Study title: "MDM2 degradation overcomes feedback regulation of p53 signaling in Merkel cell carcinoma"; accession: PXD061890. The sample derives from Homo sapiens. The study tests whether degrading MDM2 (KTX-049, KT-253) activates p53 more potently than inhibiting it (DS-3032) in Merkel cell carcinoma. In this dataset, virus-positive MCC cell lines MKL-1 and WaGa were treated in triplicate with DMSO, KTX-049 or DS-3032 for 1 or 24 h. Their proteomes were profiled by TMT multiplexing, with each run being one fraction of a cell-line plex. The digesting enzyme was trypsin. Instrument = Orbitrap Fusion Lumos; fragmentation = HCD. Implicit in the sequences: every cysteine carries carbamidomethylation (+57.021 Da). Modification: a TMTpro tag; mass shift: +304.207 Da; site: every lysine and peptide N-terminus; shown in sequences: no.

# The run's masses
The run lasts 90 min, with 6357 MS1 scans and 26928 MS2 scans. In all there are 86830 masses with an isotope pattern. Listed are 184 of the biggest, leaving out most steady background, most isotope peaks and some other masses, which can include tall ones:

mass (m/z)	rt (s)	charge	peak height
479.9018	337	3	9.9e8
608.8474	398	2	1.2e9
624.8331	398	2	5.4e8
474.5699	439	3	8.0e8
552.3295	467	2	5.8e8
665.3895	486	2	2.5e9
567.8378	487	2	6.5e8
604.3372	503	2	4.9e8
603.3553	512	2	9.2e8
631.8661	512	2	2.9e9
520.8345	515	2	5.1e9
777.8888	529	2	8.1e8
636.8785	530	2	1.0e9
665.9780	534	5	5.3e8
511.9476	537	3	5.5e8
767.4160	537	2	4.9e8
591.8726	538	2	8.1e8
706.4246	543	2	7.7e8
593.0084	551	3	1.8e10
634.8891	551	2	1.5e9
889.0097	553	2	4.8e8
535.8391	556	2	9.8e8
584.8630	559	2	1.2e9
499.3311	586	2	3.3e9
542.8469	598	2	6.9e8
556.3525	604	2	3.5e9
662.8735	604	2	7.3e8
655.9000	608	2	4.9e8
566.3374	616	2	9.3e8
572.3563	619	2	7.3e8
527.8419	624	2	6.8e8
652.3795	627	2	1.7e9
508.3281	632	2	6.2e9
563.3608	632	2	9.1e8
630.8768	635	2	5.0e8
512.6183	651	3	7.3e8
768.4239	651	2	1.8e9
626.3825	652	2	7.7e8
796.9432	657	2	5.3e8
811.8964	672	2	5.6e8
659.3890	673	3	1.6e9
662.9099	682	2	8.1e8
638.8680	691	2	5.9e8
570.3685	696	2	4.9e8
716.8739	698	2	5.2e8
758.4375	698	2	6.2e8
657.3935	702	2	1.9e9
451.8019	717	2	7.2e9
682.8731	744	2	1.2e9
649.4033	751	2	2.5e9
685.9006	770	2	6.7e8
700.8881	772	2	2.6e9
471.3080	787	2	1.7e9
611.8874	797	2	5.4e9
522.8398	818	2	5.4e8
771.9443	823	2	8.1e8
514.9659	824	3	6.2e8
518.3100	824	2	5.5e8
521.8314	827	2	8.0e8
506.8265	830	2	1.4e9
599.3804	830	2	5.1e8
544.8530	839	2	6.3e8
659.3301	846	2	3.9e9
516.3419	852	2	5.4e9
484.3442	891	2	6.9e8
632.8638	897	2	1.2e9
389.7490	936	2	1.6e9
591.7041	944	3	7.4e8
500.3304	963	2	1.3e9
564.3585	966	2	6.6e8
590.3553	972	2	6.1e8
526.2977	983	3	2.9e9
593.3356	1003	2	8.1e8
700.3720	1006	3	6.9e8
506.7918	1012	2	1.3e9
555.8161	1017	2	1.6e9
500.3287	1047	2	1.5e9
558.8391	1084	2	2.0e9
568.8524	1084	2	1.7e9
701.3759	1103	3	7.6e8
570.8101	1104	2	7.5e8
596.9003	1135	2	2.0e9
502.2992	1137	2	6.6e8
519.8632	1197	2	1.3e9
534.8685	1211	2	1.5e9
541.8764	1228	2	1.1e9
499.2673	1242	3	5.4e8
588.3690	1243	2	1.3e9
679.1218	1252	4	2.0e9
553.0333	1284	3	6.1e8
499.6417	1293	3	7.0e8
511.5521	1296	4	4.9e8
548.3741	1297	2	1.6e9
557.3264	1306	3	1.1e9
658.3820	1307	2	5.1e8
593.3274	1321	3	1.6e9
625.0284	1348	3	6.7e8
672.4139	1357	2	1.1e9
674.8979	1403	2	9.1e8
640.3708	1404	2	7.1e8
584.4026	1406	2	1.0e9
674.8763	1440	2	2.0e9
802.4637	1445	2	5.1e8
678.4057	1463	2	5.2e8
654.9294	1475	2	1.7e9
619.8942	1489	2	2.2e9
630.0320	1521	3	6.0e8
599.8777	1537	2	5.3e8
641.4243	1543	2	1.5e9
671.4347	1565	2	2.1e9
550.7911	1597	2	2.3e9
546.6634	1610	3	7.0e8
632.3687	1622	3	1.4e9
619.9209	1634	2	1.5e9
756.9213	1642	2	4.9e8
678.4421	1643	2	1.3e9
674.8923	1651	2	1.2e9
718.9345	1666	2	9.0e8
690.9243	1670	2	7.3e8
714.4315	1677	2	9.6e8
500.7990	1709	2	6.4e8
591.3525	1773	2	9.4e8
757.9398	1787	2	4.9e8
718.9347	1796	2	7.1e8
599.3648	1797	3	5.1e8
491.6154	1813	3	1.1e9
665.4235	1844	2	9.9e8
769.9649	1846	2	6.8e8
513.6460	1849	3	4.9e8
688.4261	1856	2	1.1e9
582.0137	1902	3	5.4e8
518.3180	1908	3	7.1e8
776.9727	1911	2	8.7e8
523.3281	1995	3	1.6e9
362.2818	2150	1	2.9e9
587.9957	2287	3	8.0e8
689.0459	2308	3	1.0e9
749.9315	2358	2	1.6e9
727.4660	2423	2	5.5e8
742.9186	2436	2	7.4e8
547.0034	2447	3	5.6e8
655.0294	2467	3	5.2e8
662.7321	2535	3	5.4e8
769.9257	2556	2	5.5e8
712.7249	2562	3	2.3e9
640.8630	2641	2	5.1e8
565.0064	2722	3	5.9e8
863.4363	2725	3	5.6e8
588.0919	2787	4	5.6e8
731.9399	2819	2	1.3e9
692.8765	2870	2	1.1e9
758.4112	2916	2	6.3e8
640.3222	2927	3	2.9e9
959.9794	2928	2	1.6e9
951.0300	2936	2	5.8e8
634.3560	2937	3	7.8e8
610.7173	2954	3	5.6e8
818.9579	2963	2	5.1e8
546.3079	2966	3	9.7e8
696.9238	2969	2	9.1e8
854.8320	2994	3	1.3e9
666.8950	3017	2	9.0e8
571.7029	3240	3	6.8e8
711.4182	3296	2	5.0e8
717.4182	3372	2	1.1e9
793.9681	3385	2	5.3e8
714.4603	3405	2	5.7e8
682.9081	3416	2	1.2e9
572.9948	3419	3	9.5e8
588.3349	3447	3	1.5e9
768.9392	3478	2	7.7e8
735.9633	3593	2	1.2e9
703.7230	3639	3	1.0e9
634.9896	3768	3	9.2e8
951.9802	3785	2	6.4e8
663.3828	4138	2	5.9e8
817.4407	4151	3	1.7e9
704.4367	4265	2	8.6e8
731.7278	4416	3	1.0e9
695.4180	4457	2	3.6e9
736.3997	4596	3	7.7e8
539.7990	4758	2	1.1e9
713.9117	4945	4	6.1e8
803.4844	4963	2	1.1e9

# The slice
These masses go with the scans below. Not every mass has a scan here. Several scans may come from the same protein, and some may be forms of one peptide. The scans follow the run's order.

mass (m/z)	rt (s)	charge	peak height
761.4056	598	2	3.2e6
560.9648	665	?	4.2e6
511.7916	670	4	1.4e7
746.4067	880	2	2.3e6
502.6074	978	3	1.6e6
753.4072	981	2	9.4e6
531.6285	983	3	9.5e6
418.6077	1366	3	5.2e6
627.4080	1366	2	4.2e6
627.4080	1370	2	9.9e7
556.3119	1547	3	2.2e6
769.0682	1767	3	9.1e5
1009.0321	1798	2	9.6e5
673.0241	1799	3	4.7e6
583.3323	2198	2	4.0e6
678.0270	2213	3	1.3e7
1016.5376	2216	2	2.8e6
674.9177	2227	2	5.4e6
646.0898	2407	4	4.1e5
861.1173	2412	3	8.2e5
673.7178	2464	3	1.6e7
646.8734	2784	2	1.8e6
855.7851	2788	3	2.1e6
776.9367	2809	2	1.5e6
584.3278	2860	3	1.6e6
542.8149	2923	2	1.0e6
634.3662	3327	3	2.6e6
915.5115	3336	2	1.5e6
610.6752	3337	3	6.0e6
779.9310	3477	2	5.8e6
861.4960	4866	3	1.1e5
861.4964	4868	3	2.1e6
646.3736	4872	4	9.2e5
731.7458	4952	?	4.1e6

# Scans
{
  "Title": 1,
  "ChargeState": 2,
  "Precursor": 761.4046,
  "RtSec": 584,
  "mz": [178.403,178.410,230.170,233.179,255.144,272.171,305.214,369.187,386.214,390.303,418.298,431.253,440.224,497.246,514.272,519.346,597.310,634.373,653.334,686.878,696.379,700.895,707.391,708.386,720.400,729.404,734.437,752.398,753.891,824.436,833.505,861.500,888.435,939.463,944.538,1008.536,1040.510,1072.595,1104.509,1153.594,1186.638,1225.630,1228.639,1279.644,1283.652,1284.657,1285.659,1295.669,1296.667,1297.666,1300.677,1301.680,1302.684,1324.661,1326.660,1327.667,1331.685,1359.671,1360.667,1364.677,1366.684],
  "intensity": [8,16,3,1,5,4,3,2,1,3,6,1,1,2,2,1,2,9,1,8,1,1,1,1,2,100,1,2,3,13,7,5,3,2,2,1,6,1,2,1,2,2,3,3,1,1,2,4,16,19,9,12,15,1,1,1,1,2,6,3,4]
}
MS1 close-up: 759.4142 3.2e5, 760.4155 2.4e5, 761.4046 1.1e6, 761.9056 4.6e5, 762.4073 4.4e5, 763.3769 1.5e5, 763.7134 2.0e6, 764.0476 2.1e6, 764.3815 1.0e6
Top hit: LTDQVM(ox)QNPR, probability 90%
Source protein: Nucleosome assembly protein 1-like 4 (NAP1L4, Q99733)
Marked peaks:
272.17: y2
386.21: y3
514.27: y4
888.44: y7
1104.51: y9
418.30: b1
519.35: b2
634.37: b3
861.50: b5
1008.54: b6
255.14: y2-17
369.19: y3-17
497.25: y4-17
597.31: y5-64
696.38: y6-64
824.44: y7-64
939.46: y8-64
1040.51: y9-64
944.54: b6-64
1072.60: b7-64
1186.64: b8-64
390.30: a1
833.51: a5
729.40: prec-64^2
752.40: prec-18^2
305.21: tag ion

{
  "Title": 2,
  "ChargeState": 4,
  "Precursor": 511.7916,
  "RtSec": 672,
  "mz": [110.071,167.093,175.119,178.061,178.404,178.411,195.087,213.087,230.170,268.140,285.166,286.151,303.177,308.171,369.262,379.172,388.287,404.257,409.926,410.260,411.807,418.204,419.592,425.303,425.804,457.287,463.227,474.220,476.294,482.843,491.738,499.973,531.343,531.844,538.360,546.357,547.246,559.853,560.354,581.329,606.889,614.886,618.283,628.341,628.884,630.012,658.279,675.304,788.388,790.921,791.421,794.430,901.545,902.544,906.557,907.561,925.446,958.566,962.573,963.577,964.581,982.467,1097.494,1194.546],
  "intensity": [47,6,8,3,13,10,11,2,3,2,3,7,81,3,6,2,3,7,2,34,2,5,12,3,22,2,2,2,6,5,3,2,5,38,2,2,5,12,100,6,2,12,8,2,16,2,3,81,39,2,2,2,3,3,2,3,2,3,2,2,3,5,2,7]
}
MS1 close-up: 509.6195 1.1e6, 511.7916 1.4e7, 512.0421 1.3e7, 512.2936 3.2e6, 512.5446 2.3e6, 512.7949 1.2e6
Top hit: KLPDGHLGAEDQR, probability 99%
Source protein: Activity-dependent neuroprotector homeobox protein 2 (ADNP2, Q6IQ32)
Marked peaks:
175.12: y1
303.18: y2
418.20: y3
547.25: y4
618.28: y5
675.30: y6
788.39: y7
925.45: y8
463.23: y8^2
982.47: y9
491.74: y9^2
1097.49: y10
1194.55: y11
369.26: b1^2
425.80: b2^2
531.84: b4^2
560.35: b5^2
628.88: b6^2
419.59: b6^3
457.29: b7^3
476.29: b8^3
499.97: b9^3
581.33: b11^3
285.17: y2-18
286.15: y2-17
658.28: y6-17
167.09: GH-28 internal
195.09: GH internal
213.09: PD internal
308.17: GHL internal
110.07: imm H

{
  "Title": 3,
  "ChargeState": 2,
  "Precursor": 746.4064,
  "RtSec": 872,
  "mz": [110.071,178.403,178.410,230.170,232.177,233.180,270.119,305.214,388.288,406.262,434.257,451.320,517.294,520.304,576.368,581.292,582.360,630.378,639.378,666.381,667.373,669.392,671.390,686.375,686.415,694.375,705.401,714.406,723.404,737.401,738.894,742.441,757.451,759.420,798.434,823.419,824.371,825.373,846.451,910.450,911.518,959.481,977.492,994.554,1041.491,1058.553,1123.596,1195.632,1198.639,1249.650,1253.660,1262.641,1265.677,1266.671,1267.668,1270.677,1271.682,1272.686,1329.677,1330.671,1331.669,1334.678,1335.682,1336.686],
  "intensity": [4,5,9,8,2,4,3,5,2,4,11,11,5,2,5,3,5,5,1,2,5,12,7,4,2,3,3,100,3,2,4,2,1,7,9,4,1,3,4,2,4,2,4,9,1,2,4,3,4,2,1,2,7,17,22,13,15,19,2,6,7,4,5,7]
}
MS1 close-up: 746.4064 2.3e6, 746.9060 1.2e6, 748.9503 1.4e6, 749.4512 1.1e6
Top hit: EM(ox)IESMK, probability 99%
Source protein: NAD(P) transhydrogenase, mitochondrial (NNT, Q13423)
Marked peaks:
451.32: y1
582.36: y2
669.39: y3
798.43: y4
911.52: y5
1058.55: y6
434.26: b1
581.29: b2
694.38: b3
823.42: b4
910.45: b5
1041.49: b6
994.55: y6-64
517.29: b2-64
630.38: b3-64
759.42: b4-64
846.45: b5-64
977.49: b6-64
406.26: a1
666.38: a3
714.41: prec-64^2
737.40: prec-18^2
305.21: tag ion

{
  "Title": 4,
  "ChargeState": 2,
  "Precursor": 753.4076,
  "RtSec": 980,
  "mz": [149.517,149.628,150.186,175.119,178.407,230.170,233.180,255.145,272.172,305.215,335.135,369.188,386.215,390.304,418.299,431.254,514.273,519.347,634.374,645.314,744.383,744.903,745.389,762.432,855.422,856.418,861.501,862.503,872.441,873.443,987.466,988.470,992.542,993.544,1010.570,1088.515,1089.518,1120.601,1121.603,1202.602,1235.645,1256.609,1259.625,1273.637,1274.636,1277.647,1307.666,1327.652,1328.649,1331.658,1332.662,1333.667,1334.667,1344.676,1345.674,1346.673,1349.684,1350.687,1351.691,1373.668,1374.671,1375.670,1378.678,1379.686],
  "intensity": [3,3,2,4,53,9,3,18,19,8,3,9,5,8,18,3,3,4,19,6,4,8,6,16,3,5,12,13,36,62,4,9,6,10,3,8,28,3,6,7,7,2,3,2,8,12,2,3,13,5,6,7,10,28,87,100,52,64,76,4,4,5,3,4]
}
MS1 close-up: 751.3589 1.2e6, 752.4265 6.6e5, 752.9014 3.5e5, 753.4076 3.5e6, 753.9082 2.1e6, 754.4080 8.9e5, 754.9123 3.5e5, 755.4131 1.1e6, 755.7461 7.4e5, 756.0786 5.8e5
Relative to scan 1, this peptide measures about 15.99 Da lighter. The peaks in common include scan 1's b1, b2, b3, b5, y2, y3 and y4. Shifted by that mass: scan 1's b6 to 992.54, y7 to 872.44, y9 to 1088.52.
Top hit: LTDQVMQNPR, probability 99%
Source protein: Nucleosome assembly protein 1-like 4 (NAP1L4, Q99733)
Marked peaks:
175.12: y1
272.17: y2
386.22: y3
514.27: y4
645.31: y5
744.38: y6
872.44: y7
987.47: y8
1088.52: y9
418.30: b1
519.35: b2
634.37: b3
762.43: b4
861.50: b5
992.54: b6
1120.60: b7
255.15: y2-17
369.19: y3-17
855.42: y7-17
390.30: a1
305.22: tag ion
862.50: b5 M+1

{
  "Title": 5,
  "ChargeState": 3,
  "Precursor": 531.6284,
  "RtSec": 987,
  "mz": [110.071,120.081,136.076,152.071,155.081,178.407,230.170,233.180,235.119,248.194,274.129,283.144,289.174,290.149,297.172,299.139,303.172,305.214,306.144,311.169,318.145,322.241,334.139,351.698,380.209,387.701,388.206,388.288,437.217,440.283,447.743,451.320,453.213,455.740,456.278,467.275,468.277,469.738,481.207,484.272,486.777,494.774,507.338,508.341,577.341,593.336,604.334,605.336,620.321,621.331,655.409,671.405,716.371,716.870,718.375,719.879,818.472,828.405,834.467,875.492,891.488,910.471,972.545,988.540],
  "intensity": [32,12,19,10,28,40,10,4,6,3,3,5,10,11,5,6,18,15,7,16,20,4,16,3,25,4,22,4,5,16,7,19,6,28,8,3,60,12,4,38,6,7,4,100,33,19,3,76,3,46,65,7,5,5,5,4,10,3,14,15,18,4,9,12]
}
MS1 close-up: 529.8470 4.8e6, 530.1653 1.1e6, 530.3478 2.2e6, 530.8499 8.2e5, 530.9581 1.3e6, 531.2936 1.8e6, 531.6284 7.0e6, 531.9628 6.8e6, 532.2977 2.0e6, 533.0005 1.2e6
Top hit: YHP(ox)GYFGK, probability 60%; or YH(ox)PGYFGK, probability 10%; or other, probability 30%
Source protein: Large ribosomal subunit protein uL15 (RPL27A, P46776), if the peptide is right
Marked peaks, taking the likeliest candidate:
451.32: y1
508.34: y2
655.41: y3
818.47: y4
875.49: y5
988.54: y6
494.77: y6^2
468.28: b1
605.34: b2
303.17: b2^2
388.21: b4^2
469.74: b5^2
440.28: a1
577.34: a2
334.14: P(ox)GY internal
481.21: P(ox)GYF internal
110.07: imm H
120.08: imm F
136.08: imm Y
305.21: tag ion

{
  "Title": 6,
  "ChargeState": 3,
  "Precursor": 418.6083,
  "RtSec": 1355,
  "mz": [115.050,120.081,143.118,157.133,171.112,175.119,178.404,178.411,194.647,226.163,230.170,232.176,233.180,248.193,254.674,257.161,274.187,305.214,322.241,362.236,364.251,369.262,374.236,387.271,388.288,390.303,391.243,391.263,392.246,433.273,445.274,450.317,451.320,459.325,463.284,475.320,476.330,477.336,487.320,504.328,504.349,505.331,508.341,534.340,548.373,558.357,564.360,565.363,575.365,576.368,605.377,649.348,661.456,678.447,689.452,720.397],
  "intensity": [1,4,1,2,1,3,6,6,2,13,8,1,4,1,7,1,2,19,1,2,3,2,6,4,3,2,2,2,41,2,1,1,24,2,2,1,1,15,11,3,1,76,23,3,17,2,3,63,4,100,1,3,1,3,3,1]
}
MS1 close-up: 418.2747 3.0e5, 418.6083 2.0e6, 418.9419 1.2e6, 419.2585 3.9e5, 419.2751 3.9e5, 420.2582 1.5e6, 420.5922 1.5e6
Top hit: SLALGGK, probability 95%
Source protein: Pyrroline-5-carboxylate reductase 2 (PYCR2, Q96C36)
Marked peaks:
451.32: y1
226.16: y1^2
508.34: y2
254.67: y2^2
565.36: y3
678.45: y4
392.25: b1
505.33: b2
576.37: b3
689.45: b4
487.32: b2-18
558.36: b3-18
364.25: a1
477.34: a2
548.37: a3
661.46: a4
115.05: GG internal
143.12: LG-28 internal
171.11: LG internal
305.21: tag ion

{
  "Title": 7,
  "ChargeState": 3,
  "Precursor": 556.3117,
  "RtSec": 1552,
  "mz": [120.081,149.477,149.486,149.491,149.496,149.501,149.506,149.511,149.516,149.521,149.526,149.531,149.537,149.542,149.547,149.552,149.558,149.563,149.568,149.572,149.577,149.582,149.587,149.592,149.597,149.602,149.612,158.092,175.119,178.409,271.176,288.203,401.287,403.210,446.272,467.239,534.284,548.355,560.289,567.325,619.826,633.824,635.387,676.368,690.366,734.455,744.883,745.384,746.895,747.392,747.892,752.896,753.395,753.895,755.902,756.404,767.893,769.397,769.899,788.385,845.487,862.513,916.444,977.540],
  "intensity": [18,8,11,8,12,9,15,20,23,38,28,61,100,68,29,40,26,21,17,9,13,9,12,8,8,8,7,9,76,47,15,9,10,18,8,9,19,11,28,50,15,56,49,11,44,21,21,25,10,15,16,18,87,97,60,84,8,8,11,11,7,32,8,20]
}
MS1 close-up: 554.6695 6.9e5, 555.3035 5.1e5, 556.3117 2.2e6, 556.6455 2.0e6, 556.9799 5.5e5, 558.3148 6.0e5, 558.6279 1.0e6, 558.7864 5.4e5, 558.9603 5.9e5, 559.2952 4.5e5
Top hit: NDRDQVSFLIR, probability 99%
Source protein: ATP-dependent DNA helicase Q5 (RECQL5, O94762)
Marked peaks:
175.12: y1
288.20: y2
401.29: y3
548.36: y4
635.39: y5
734.46: y6
862.51: y7
977.54: y8
567.33: y9^2
534.28: b2
403.21: b4^2
467.24: b5^2
560.29: b7^2
633.82: b8^2
690.37: b9^2
158.09: y1-17
271.18: y2-17
845.49: y7-17
788.39: b4-17
916.44: b5-17
120.08: imm F

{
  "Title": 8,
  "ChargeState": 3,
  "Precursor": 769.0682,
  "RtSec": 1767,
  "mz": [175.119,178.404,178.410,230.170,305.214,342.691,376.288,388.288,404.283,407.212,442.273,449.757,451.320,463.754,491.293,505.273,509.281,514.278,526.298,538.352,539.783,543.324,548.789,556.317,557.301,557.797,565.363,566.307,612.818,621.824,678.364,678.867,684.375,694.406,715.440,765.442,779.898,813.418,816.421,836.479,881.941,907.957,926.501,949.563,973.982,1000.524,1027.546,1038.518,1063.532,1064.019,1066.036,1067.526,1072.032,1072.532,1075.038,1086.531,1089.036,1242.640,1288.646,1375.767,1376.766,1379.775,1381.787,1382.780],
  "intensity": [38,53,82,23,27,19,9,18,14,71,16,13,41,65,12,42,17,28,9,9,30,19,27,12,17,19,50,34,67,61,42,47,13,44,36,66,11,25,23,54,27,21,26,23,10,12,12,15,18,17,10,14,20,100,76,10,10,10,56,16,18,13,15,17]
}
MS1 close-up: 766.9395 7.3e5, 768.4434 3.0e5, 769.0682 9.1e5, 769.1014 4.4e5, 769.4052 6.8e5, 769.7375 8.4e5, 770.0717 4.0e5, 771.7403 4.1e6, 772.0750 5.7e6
Top hit: WQQGGRPQGFQGMPSAIR, probability 99%
Source protein: Polyadenylate-binding protein 4 (PABPC4, Q13310)
Marked peaks:
175.12: y1
543.32: y5
1063.53: y10
1288.65: y12
779.90: y15^2
907.96: y17^2
491.29: b1
509.28: b6^2
816.42: b12^2
881.94: b13^2
973.98: b15^2
1066.04: b17^2
526.30: y5-17
1000.52: b6-17
305.21: tag ion

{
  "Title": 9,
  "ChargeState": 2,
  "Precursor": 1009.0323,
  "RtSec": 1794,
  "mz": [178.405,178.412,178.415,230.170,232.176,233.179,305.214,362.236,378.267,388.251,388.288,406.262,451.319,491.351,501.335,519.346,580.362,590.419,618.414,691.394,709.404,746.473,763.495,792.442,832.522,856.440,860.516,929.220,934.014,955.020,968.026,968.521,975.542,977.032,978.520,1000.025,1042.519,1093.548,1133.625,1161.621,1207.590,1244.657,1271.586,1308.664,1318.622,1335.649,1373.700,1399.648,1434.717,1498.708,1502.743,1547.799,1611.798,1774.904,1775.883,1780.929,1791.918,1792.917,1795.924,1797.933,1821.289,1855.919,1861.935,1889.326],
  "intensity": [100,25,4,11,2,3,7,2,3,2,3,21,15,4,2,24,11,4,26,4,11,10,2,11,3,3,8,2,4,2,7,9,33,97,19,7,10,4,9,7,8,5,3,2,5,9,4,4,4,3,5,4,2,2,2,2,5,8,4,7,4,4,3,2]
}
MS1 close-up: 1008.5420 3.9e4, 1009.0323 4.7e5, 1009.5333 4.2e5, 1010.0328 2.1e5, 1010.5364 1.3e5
Top hit: TLVQNDWM(ox)EEK, probability 99%
Source protein: ATP-dependent DNA helicase Q5 (RECQL5, O94762)
Marked peaks:
451.32: y1
580.36: y2
709.40: y3
856.44: y4
1042.52: y5
1271.59: y7
1399.65: y8
1498.71: y9
1611.80: y10
406.26: b1
519.35: b2
618.41: b3
746.47: b4
860.52: b5
975.54: b6
1161.62: b7
1308.66: b8
691.39: y3-18
792.44: y4-64
978.52: y5-64
1093.55: y6-64
1207.59: y7-64
1335.65: y8-64
1434.72: y9-64
1547.80: y10-64
501.34: b2-18
1244.66: b8-64
1373.70: b9-64
1502.74: b10-64
378.27: a1
491.35: a2
590.42: a3
832.52: a5
1133.63: a7
977.03: prec-64^2
1000.03: prec-18^2
305.21: tag ion

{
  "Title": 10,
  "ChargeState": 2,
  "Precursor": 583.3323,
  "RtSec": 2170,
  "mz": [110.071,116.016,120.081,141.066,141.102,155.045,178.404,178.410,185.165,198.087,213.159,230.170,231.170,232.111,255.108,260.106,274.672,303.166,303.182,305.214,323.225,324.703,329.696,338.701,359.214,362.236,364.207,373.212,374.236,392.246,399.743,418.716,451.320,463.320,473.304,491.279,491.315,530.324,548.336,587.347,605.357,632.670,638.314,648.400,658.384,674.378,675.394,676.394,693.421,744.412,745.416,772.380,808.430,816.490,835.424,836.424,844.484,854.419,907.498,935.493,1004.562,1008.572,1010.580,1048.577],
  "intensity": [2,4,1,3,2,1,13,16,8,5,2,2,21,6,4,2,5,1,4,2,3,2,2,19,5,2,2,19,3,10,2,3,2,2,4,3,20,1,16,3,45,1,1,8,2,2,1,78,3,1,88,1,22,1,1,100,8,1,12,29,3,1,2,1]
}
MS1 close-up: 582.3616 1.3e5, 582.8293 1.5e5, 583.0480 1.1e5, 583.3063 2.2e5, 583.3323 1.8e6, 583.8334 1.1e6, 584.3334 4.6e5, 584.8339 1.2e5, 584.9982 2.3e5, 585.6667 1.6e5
Top hit: SVGGACVLV, probability 99%
Source protein: Large ribosomal subunit protein uL15 (RPL27A, P46776)
Marked peaks:
231.17: y2
392.25: b1
491.32: b2
548.34: b3
605.36: b4
676.39: b5
836.42: b6
935.49: b7
1048.58: b8
213.16: y2-18
473.30: b2-18
530.32: b3-18
587.35: b4-18
658.38: b5-18
463.32: a2
648.40: a5
808.43: a6
907.50: a7
232.11: CV-28 internal
260.11: CV internal
305.21: tag ion

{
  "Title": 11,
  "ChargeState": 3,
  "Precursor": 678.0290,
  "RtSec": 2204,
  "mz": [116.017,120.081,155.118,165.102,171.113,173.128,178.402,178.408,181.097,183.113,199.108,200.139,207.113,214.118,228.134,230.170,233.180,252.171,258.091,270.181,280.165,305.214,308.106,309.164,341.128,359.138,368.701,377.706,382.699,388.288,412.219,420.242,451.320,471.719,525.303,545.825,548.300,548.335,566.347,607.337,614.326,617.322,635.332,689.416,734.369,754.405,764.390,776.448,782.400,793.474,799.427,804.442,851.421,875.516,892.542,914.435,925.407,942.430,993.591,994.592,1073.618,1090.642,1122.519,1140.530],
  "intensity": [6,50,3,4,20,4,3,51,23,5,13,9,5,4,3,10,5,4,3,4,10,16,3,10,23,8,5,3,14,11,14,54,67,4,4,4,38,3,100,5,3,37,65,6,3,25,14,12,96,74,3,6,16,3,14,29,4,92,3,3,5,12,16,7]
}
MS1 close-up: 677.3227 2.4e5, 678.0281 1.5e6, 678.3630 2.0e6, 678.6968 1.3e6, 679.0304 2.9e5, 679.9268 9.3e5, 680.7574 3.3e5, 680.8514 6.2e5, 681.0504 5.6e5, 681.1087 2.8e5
Top hit: N(deam)QSFCPTVNLDK, probability 99%
Source protein: Large ribosomal subunit protein uL15 (RPL27A, P46776)
Marked peaks:
451.32: y1
566.35: y2
793.47: y4
892.54: y5
993.59: y6
1090.64: y7
545.83: y7^2
420.24: b1
548.30: b2
635.33: b3
782.40: b4
942.43: b5
1140.53: b7
548.34: y2-18
776.45: y4-17
875.52: y5-17
1073.62: y7-17
617.32: b3-18
764.39: b4-18
925.41: b5-17
1122.52: b7-18
607.34: a3
754.41: a4
914.44: a5
171.11: PT-28 internal
181.10: PT-18 internal
199.11: PT internal
200.14: NL-28 internal
214.12: VN internal
228.13: NL internal
258.09: CP internal
308.11: FC internal
341.13: CPT-18 internal
359.14: CPT internal
412.22: PTVN internal
525.30: PTVNL internal
120.08: imm F
305.21: tag ion
994.59: y6 M+1

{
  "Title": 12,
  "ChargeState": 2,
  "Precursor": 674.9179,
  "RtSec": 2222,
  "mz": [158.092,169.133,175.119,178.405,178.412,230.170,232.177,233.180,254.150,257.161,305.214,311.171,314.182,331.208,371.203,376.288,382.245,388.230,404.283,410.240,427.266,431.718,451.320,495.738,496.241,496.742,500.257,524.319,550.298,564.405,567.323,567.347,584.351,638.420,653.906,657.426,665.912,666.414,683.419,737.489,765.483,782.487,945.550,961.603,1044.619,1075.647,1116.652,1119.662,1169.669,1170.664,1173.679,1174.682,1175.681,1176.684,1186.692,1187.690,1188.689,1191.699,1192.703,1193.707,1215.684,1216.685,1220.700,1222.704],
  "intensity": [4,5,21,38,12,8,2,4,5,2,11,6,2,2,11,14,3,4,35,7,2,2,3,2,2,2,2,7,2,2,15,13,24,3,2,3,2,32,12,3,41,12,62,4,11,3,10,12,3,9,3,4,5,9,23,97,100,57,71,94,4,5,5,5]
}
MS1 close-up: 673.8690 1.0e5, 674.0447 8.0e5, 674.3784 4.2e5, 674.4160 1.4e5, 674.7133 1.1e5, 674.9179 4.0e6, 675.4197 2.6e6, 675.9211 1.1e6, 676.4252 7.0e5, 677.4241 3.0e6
Top hit: VYVVPVGGVR, probability 99%
Source protein: Actin maturation protease (ACTMAP, Q5BKX5)
Marked peaks:
175.12: y1
331.21: y3
388.23: y4
584.35: y6
683.42: y7
782.49: y8
945.55: y9
404.28: b1
567.35: b2
666.41: b3
765.48: b4
961.60: b6
1075.65: b8
158.09: y1-17
257.16: y2-17
314.18: y3-17
371.20: y4-17
567.32: y6-17
376.29: a1
638.42: a3
737.49: a4
665.91: prec-18^2
254.15: PVG internal
311.17: PVGG internal
410.24: PVGGV internal
305.21: tag ion

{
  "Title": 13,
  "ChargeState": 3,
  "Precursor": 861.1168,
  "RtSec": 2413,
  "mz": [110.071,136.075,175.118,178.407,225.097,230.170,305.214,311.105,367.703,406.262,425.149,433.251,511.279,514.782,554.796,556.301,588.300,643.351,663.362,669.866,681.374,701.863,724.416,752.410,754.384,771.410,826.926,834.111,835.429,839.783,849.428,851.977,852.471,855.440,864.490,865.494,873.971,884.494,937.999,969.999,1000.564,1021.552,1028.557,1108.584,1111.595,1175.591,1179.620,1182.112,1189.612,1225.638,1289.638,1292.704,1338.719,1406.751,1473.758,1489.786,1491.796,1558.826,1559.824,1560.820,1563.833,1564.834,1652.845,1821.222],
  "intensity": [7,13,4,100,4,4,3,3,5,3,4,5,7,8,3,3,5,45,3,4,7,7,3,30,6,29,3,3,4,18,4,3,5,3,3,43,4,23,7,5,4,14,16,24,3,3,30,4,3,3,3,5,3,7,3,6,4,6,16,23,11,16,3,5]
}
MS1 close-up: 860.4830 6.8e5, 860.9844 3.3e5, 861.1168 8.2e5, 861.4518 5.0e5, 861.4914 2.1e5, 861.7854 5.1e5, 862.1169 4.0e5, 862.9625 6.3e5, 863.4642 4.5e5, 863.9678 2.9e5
Top hit: TTSSAIYM(ox)NLASHIQPGTVNR, probability 99%
Source protein: Transcriptional repressor p66-beta (GATAD2B, Q8WXI9)
Marked peaks:
175.12: y1
643.35: y6
771.41: y7
884.49: y8
1021.55: y9
511.28: y9^2
1108.58: y10
554.80: y10^2
1179.62: y11
1292.70: y12
1406.75: y13
406.26: b1
681.37: b4
752.41: b5
865.49: b6
1028.56: b7
1175.59: b8
1289.64: b9
1473.76: b11
849.43: b13^2
970.00: b15^2
754.38: y7-17
1489.79: y14-64
1652.85: y15-64
663.36: b4-18
1111.60: b8-64
1225.64: b9-64
1338.72: b10-64
724.42: a5
1000.56: a7
839.78: prec-64^3
855.44: prec-17^3
225.10: SH internal
311.11: YM(ox) internal
425.15: YM(ox)N internal
110.07: imm H
136.08: imm Y
305.21: tag ion

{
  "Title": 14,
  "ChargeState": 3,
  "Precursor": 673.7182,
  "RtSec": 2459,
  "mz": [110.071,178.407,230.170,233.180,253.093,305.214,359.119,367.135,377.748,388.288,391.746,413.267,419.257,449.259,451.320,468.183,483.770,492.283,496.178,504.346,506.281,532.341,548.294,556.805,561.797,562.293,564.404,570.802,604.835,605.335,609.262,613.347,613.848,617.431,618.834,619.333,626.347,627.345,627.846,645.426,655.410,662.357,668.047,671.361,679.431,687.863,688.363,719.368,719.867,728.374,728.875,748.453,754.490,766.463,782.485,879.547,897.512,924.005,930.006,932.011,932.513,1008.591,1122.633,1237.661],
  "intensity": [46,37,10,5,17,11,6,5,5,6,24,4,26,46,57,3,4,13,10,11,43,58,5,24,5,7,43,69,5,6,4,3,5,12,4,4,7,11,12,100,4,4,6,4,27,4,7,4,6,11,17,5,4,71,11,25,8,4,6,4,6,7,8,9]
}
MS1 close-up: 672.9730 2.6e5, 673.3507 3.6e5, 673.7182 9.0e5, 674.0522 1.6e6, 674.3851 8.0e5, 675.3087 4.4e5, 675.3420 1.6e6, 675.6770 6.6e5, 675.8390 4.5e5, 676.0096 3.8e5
Top hit: NLLHDNELSDLK, probability 99%
Source protein: BRCA1-associated RING domain protein 1 (BARD1, Q99728)
Marked peaks:
451.32: y1
564.40: y2
679.43: y3
766.46: y4
879.55: y5
1008.59: y6
1122.63: y7
1237.66: y8
619.33: y8^2
687.86: y9^2
419.26: b1
532.34: b2
645.43: b3
782.49: b4
391.75: b4^2
897.51: b5
449.26: b5^2
506.28: b6^2
570.80: b7^2
627.35: b8^2
728.37: b10^2
748.45: y4-18
561.80: b7-18^2
562.29: b7-17^2
618.83: b8-17^2
719.37: b10-18^2
719.87: b10-17^2
504.35: a2
617.43: a3
754.49: a4
668.05: prec-17^3
253.09: HD internal
359.12: DNE internal
367.14: HDN internal
496.18: HDNE internal
110.07: imm H
305.21: tag ion
627.85: b8^2 M+1
688.36: y9^2 M+1
728.88: b10^2 M+1

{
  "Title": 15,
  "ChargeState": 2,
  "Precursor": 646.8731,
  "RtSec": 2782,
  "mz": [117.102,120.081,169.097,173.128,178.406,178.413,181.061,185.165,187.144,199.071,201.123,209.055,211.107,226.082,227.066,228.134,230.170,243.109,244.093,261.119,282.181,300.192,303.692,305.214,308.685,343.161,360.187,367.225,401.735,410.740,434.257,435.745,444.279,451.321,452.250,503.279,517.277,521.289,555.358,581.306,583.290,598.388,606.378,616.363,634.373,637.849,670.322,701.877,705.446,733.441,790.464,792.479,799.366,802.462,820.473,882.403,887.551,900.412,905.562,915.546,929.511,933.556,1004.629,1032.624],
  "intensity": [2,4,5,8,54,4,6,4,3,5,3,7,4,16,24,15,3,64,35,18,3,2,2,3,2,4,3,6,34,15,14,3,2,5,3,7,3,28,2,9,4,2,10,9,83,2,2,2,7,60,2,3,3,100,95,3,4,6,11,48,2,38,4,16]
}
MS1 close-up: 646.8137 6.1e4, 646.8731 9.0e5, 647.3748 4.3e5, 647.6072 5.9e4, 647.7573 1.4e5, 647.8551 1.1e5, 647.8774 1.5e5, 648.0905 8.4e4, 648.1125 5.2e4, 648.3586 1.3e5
Top hit: ESLVSLVQN, probability 99%
Source protein: Protein MIS12 homolog (MIS12, Q9H081)
Marked peaks:
261.12: y2
360.19: y3
434.26: b1
521.29: b2
634.37: b3
733.44: b4
820.47: b5
933.56: b6
1032.62: b7
243.11: y2-18
244.09: y2-17
343.16: y3-17
503.28: b2-18
616.36: b3-18
802.46: b5-18
915.55: b6-18
606.38: a3
705.45: a4
792.48: a5
905.56: a6
1004.63: a7
173.13: SL-28 internal
201.12: SL internal
228.13: VQ internal
282.18: SLV-18 internal
300.19: SLV internal
305.21: tag ion

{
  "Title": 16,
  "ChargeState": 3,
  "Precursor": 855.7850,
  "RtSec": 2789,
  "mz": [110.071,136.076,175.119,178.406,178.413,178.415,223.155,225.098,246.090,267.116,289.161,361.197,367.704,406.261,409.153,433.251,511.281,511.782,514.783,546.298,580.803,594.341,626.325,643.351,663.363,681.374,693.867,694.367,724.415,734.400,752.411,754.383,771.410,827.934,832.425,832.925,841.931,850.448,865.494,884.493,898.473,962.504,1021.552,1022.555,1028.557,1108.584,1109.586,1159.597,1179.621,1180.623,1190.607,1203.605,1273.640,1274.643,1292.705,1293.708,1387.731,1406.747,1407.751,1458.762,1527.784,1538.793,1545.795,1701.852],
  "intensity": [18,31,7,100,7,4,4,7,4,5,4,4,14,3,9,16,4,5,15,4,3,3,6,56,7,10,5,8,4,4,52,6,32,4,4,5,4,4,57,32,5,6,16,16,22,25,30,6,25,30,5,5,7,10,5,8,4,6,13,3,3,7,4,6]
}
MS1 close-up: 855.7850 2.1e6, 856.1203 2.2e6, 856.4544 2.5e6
Relative to scan 13, the neutral mass is about 16.00 Da lighter. The peaks in common include that scan's y7, y8, y9, y9^2, y10, y11, y12 and y13. Moved by the same mass: that scan's b8 to 1159.60, b9 to 1273.64.
Top hit: TTSSAIYMNLASHIQPGTVNR, probability 99%
Source protein: Transcriptional repressor p66-beta (GATAD2B, Q8WXI9)
Marked peaks:
175.12: y1
289.16: y2
546.30: y5
643.35: y6
771.41: y7
884.49: y8
1021.55: y9
511.28: y9^2
1108.58: y10
1179.62: y11
1292.71: y12
1406.75: y13
406.26: b1
594.34: b3
681.37: b4
752.41: b5
865.49: b6
1028.56: b7
1159.60: b8
1273.64: b9
626.33: y6-17
754.38: y7-17
841.93: y15-18^2
898.47: y16-18^2
663.36: b4-18
734.40: b5-18
832.43: b13-18^2
724.42: a5
225.10: SH internal
246.09: MN internal
409.15: YMN internal
110.07: imm H
136.08: imm Y
511.78: y9^2 M+1
832.93: b13-18^2 M+1
1022.56: y9 M+1
1109.59: y10 M+1
1180.62: y11 M+1
1274.64: b9 M+1

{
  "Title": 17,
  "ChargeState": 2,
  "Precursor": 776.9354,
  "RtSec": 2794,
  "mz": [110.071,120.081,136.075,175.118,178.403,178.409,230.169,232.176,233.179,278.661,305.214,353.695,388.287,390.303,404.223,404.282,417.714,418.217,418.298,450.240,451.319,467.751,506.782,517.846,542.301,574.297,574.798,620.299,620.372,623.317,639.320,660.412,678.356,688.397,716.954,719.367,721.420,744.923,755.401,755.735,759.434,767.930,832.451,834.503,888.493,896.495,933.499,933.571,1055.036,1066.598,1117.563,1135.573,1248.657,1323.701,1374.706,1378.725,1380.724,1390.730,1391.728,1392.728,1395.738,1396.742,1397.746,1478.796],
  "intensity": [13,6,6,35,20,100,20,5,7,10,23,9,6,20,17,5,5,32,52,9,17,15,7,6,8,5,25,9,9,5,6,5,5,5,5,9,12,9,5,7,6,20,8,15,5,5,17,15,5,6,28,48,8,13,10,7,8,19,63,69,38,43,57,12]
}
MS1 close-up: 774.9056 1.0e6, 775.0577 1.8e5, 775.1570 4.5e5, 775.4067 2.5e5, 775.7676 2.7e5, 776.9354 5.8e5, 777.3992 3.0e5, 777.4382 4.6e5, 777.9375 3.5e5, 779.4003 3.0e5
Top hit: LW(ox)TLVSEQTR, probability 90%
Source protein: Large ribosomal subunit protein uL15 (RPL27A, P46776)
Marked peaks:
175.12: y1
404.22: y3
620.30: y5
719.37: y6
832.45: y7
933.50: y8
1135.57: y9
418.30: b1
620.37: b2
721.42: b3
834.50: b4
933.57: b5
1117.56: y9-18
390.30: a1
767.93: prec-18^2
305.21: tag ion

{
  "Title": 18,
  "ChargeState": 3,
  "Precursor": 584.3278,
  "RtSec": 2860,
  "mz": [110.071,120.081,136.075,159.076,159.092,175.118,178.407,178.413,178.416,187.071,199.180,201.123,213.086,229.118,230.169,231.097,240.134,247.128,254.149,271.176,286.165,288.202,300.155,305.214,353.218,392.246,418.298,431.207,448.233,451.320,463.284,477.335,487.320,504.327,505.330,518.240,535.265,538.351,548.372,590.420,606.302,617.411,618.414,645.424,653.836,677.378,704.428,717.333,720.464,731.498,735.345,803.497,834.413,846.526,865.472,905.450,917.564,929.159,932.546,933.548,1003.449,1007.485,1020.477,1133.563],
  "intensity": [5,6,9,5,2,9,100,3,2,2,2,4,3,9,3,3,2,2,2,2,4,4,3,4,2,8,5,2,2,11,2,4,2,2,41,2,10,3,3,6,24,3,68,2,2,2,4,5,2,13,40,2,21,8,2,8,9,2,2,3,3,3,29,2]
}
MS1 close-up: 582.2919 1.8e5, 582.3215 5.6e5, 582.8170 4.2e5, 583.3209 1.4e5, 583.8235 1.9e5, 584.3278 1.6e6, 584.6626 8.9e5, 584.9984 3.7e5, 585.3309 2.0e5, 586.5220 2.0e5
Top hit: SLLIN(deam)AVEASCIR, probability 99%
Source protein: Pyrroline-5-carboxylate reductase 2 (PYCR2, Q96C36) (or a close relative)
Marked peaks:
175.12: y1
288.20: y2
448.23: y3
535.27: y4
606.30: y5
735.35: y6
834.41: y7
905.45: y8
1020.48: y9
1133.56: y10
392.25: b1
505.33: b2
618.41: b3
731.50: b4
846.53: b5
917.56: b6
271.18: y2-17
431.21: y3-17
518.24: y4-17
717.33: y6-18
1003.45: y9-17
487.32: b2-18
477.34: a2
590.42: a3
159.08: AS internal
187.07: N(deam)A internal
201.12: IN(deam)-28 internal
229.12: IN(deam) internal
300.16: IN(deam)A internal
305.21: tag ion

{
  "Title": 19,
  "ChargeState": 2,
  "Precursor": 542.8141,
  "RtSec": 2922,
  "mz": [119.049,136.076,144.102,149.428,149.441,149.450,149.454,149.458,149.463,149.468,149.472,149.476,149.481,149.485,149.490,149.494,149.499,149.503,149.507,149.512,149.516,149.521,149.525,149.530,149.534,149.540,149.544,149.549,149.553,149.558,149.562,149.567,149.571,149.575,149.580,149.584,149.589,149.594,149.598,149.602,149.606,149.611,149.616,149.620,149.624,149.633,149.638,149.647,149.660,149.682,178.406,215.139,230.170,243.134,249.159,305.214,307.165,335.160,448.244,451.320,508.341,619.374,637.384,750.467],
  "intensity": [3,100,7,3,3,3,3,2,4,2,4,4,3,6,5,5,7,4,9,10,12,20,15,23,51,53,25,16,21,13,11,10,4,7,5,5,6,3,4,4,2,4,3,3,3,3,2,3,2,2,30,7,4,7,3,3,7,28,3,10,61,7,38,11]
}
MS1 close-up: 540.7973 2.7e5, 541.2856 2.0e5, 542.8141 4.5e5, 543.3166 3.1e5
Top hit: unidentified

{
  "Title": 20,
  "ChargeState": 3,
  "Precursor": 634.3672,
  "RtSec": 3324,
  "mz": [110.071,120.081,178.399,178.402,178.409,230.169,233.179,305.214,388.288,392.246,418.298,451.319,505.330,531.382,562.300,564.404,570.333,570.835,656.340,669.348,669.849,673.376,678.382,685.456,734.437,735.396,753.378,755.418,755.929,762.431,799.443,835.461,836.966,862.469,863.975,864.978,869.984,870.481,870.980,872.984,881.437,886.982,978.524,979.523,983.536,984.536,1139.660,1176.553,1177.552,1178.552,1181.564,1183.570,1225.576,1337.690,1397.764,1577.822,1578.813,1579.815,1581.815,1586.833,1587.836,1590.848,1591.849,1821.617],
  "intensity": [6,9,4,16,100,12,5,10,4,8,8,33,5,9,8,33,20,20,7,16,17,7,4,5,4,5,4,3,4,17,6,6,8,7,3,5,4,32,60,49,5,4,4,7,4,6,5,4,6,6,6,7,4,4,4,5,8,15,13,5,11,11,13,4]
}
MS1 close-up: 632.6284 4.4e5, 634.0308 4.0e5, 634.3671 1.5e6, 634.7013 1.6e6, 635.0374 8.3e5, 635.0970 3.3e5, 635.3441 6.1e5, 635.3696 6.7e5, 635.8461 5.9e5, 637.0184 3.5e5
Top hit: SLGAEPLEVDLK with a sodium ion in place of a proton (+21.982 Da); the site is not settled, probability 40%; or other, probability 60%
Source protein: NAD(P) transhydrogenase, mitochondrial (NNT, Q13423), if the peptide is right
Marked peaks:
451.32: y1
564.40: y2
1139.66: y7
570.33: y7^2
392.25: b1
505.33: b2
762.43: b5
1337.69: b10
734.44: a5
305.21: tag ion
570.84: y7^2 M+1

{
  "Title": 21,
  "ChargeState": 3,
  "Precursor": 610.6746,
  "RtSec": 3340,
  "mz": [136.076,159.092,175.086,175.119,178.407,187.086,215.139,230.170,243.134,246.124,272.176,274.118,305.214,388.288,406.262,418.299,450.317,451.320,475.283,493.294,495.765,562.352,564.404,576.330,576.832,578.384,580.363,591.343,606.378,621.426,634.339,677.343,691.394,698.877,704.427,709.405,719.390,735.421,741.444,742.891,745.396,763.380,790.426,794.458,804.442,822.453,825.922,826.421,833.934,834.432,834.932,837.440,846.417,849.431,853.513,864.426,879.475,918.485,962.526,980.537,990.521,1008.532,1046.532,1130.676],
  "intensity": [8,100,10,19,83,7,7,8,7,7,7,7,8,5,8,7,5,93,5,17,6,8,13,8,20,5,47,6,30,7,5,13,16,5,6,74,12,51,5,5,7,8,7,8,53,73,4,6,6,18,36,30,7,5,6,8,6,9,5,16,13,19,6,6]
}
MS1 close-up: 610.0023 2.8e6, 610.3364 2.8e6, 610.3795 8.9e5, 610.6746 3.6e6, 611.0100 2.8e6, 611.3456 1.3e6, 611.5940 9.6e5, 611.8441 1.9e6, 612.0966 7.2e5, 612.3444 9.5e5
Top hit: TSIESWIEEK, probability 99%
Source protein: Palmitoyltransferase ZDHHC6 (ZDHHC6, Q9H6R6)
Marked peaks:
451.32: y1
580.36: y2
709.41: y3
406.26: b1
493.29: b2
606.38: b3
735.42: b4
822.45: b5
1008.53: b6
562.35: y2-18
691.39: y3-18
475.28: b2-18
804.44: b5-18
990.52: b6-18
578.38: a3
794.46: a5
980.54: a6
215.14: IE-28 internal
243.13: IE internal
246.12: SW-28 internal
274.12: SW internal
159.09: imm W
305.21: tag ion

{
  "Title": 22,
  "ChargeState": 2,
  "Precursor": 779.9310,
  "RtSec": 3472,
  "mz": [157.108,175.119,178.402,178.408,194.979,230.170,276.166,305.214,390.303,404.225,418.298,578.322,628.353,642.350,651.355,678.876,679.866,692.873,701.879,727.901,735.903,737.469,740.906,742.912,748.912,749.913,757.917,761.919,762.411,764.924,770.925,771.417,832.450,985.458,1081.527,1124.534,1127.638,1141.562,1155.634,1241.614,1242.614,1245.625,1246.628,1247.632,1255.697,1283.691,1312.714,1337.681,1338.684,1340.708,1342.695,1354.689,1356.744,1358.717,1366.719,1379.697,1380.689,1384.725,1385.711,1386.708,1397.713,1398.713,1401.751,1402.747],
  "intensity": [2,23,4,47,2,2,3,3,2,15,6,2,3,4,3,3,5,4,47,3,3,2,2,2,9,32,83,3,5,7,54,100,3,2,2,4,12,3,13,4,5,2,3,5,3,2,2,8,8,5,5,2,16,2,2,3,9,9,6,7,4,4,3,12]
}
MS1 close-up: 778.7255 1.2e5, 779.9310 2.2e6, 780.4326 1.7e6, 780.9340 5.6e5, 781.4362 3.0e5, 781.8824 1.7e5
Top hit: LWTLVSEQTR, carrying a sodium ion in place of a proton (+21.982 Da) at an undetermined site, probability 40%; or other, probability 60%
Source protein: Large ribosomal subunit protein uL15 (RPL27A, P46776), if the peptide is right
Marked peaks:
175.12: y1
276.17: y2
404.23: y3
1141.56: y9
418.30: b1
1155.63: b7
1283.69: b8
157.11: y1-18
1124.53: y9-17
1366.72: b9-18
390.30: a1
1127.64: a7
1255.70: a8
770.93: prec-18^2
771.42: prec-17^2
305.21: tag ion

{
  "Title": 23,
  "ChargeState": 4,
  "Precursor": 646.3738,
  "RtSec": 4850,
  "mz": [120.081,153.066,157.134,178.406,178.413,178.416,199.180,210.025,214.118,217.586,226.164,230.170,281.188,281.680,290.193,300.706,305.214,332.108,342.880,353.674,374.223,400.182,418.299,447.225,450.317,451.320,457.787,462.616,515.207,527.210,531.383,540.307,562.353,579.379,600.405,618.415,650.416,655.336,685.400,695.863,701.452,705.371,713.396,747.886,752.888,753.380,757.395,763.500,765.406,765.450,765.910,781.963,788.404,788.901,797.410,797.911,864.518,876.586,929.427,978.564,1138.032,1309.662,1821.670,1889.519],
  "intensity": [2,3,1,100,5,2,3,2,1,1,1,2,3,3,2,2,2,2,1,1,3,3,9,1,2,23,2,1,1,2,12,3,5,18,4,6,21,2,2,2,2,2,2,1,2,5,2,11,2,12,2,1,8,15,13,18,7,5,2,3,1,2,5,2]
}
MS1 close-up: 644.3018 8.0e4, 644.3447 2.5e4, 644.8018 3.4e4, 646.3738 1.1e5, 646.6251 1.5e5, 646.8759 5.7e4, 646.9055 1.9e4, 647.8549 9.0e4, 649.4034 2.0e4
Top hit: ILSM(ox)VNTDDVNAIILAQK, probability 99%
Source protein: KxDL motif-containing protein 1 (KXD1, Q9BQD3)
Marked peaks:
451.32: y1
226.16: y1^2
579.38: y2
290.19: y2^2
650.42: y3
763.50: y4
876.59: y5
418.30: b1
531.38: b2
618.42: b3
765.45: b4
864.52: b5
978.56: b6
1309.66: b9
562.35: y2-17
281.68: y2-17^2
600.41: b3-18
701.45: b4-64
332.11: TDD internal
400.18: DVNA internal
447.23: LSM(ox)V internal
305.21: tag ion

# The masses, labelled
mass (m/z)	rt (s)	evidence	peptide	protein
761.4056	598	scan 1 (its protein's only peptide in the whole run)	LTDQVM(ox)QNPR	NAP1L4 (rests on one peptide)
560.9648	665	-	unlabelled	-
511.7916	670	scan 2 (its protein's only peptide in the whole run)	KLPDGHLGAEDQR	ADNP2 (rests on one peptide)
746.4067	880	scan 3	EM(ox)IESMK	NNT
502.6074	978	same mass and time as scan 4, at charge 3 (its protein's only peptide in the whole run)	LTDQVMQNPR	NAP1L4 (rests on one peptide)
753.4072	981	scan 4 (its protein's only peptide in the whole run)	LTDQVMQNPR	NAP1L4 (rests on one peptide)
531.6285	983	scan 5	YHP(ox)GYFGK (uncertain)	RPL27A, if the peptide is right
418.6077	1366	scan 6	SLALGGK	PYCR2
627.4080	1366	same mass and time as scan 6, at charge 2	SLALGGK	PYCR2
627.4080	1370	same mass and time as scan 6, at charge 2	SLALGGK	PYCR2
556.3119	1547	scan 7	NDRDQVSFLIR	RECQL5
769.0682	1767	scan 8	WQQGGRPQGFQGMPSAIR	PABPC4
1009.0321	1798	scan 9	TLVQNDWM(ox)EEK	RECQL5
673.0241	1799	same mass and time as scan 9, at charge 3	TLVQNDWM(ox)EEK	RECQL5
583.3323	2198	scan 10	SVGGACVLV	RPL27A
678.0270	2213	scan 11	N(deam)QSFCPTVNLDK	RPL27A
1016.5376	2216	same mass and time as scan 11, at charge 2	N(deam)QSFCPTVNLDK	RPL27A
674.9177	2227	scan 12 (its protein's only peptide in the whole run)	VYVVPVGGVR	ACTMAP (rests on one peptide)
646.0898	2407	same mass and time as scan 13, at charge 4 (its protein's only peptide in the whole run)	TTSSAIYM(ox)NLASHIQPGTVNR	GATAD2B (rests on one peptide)
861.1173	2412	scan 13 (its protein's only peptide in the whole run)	TTSSAIYM(ox)NLASHIQPGTVNR	GATAD2B (rests on one peptide)
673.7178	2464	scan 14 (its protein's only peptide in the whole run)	NLLHDNELSDLK	BARD1 (rests on one peptide)
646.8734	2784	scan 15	ESLVSLVQN	MIS12
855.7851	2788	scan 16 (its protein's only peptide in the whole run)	TTSSAIYMNLASHIQPGTVNR	GATAD2B (rests on one peptide)
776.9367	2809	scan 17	LW(ox)TLVSEQTR	RPL27A
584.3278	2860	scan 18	SLLIN(deam)AVEASCIR	PYCR2 (or a close relative)
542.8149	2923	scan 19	unlabelled	-
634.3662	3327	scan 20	SLGAEPLEVDLK + a sodium ion in place of a proton (+21.982 Da) (site open) (only a guess)	NNT, if the peptide is right
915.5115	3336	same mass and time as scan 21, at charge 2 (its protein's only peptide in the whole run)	TSIESWIEEK	ZDHHC6 (rests on one peptide)
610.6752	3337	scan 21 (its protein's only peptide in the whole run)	TSIESWIEEK	ZDHHC6 (rests on one peptide)
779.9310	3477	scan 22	LWTLVSEQTR and a sodium ion in place of a proton (+21.982 Da), position not fixed by the fragments (only a guess)	RPL27A, if the peptide is right
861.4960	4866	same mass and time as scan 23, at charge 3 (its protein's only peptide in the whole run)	ILSM(ox)VNTDDVNAIILAQK	KXD1 (rests on one peptide)
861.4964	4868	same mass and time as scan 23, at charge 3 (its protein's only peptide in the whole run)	ILSM(ox)VNTDDVNAIILAQK	KXD1 (rests on one peptide)
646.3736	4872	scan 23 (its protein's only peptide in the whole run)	ILSM(ox)VNTDDVNAIILAQK	KXD1 (rests on one peptide)
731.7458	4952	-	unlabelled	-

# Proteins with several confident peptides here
- Scans 6 and 18: 2 peptides of Pyrroline-5-carboxylate reductase 2 (PYCR2, Q96C36). These scans cover residues 252-264 and 312-318 of its 320 residues. 1 of the peptides could also come from a close relative.
- Scans 7 and 9: 2 peptides of ATP-dependent DNA helicase Q5 (RECQL5, O94762). These scans cover residues 299-309 and 366-376 of its 991 residues.
- Scans 10, 11 and 17: 3 peptides of Large ribosomal subunit protein uL15 (RPL27A, P46776). These scans cover residues 66-87 and 139-147 of its 148 residues. Scans 5 and 22 may belong here too.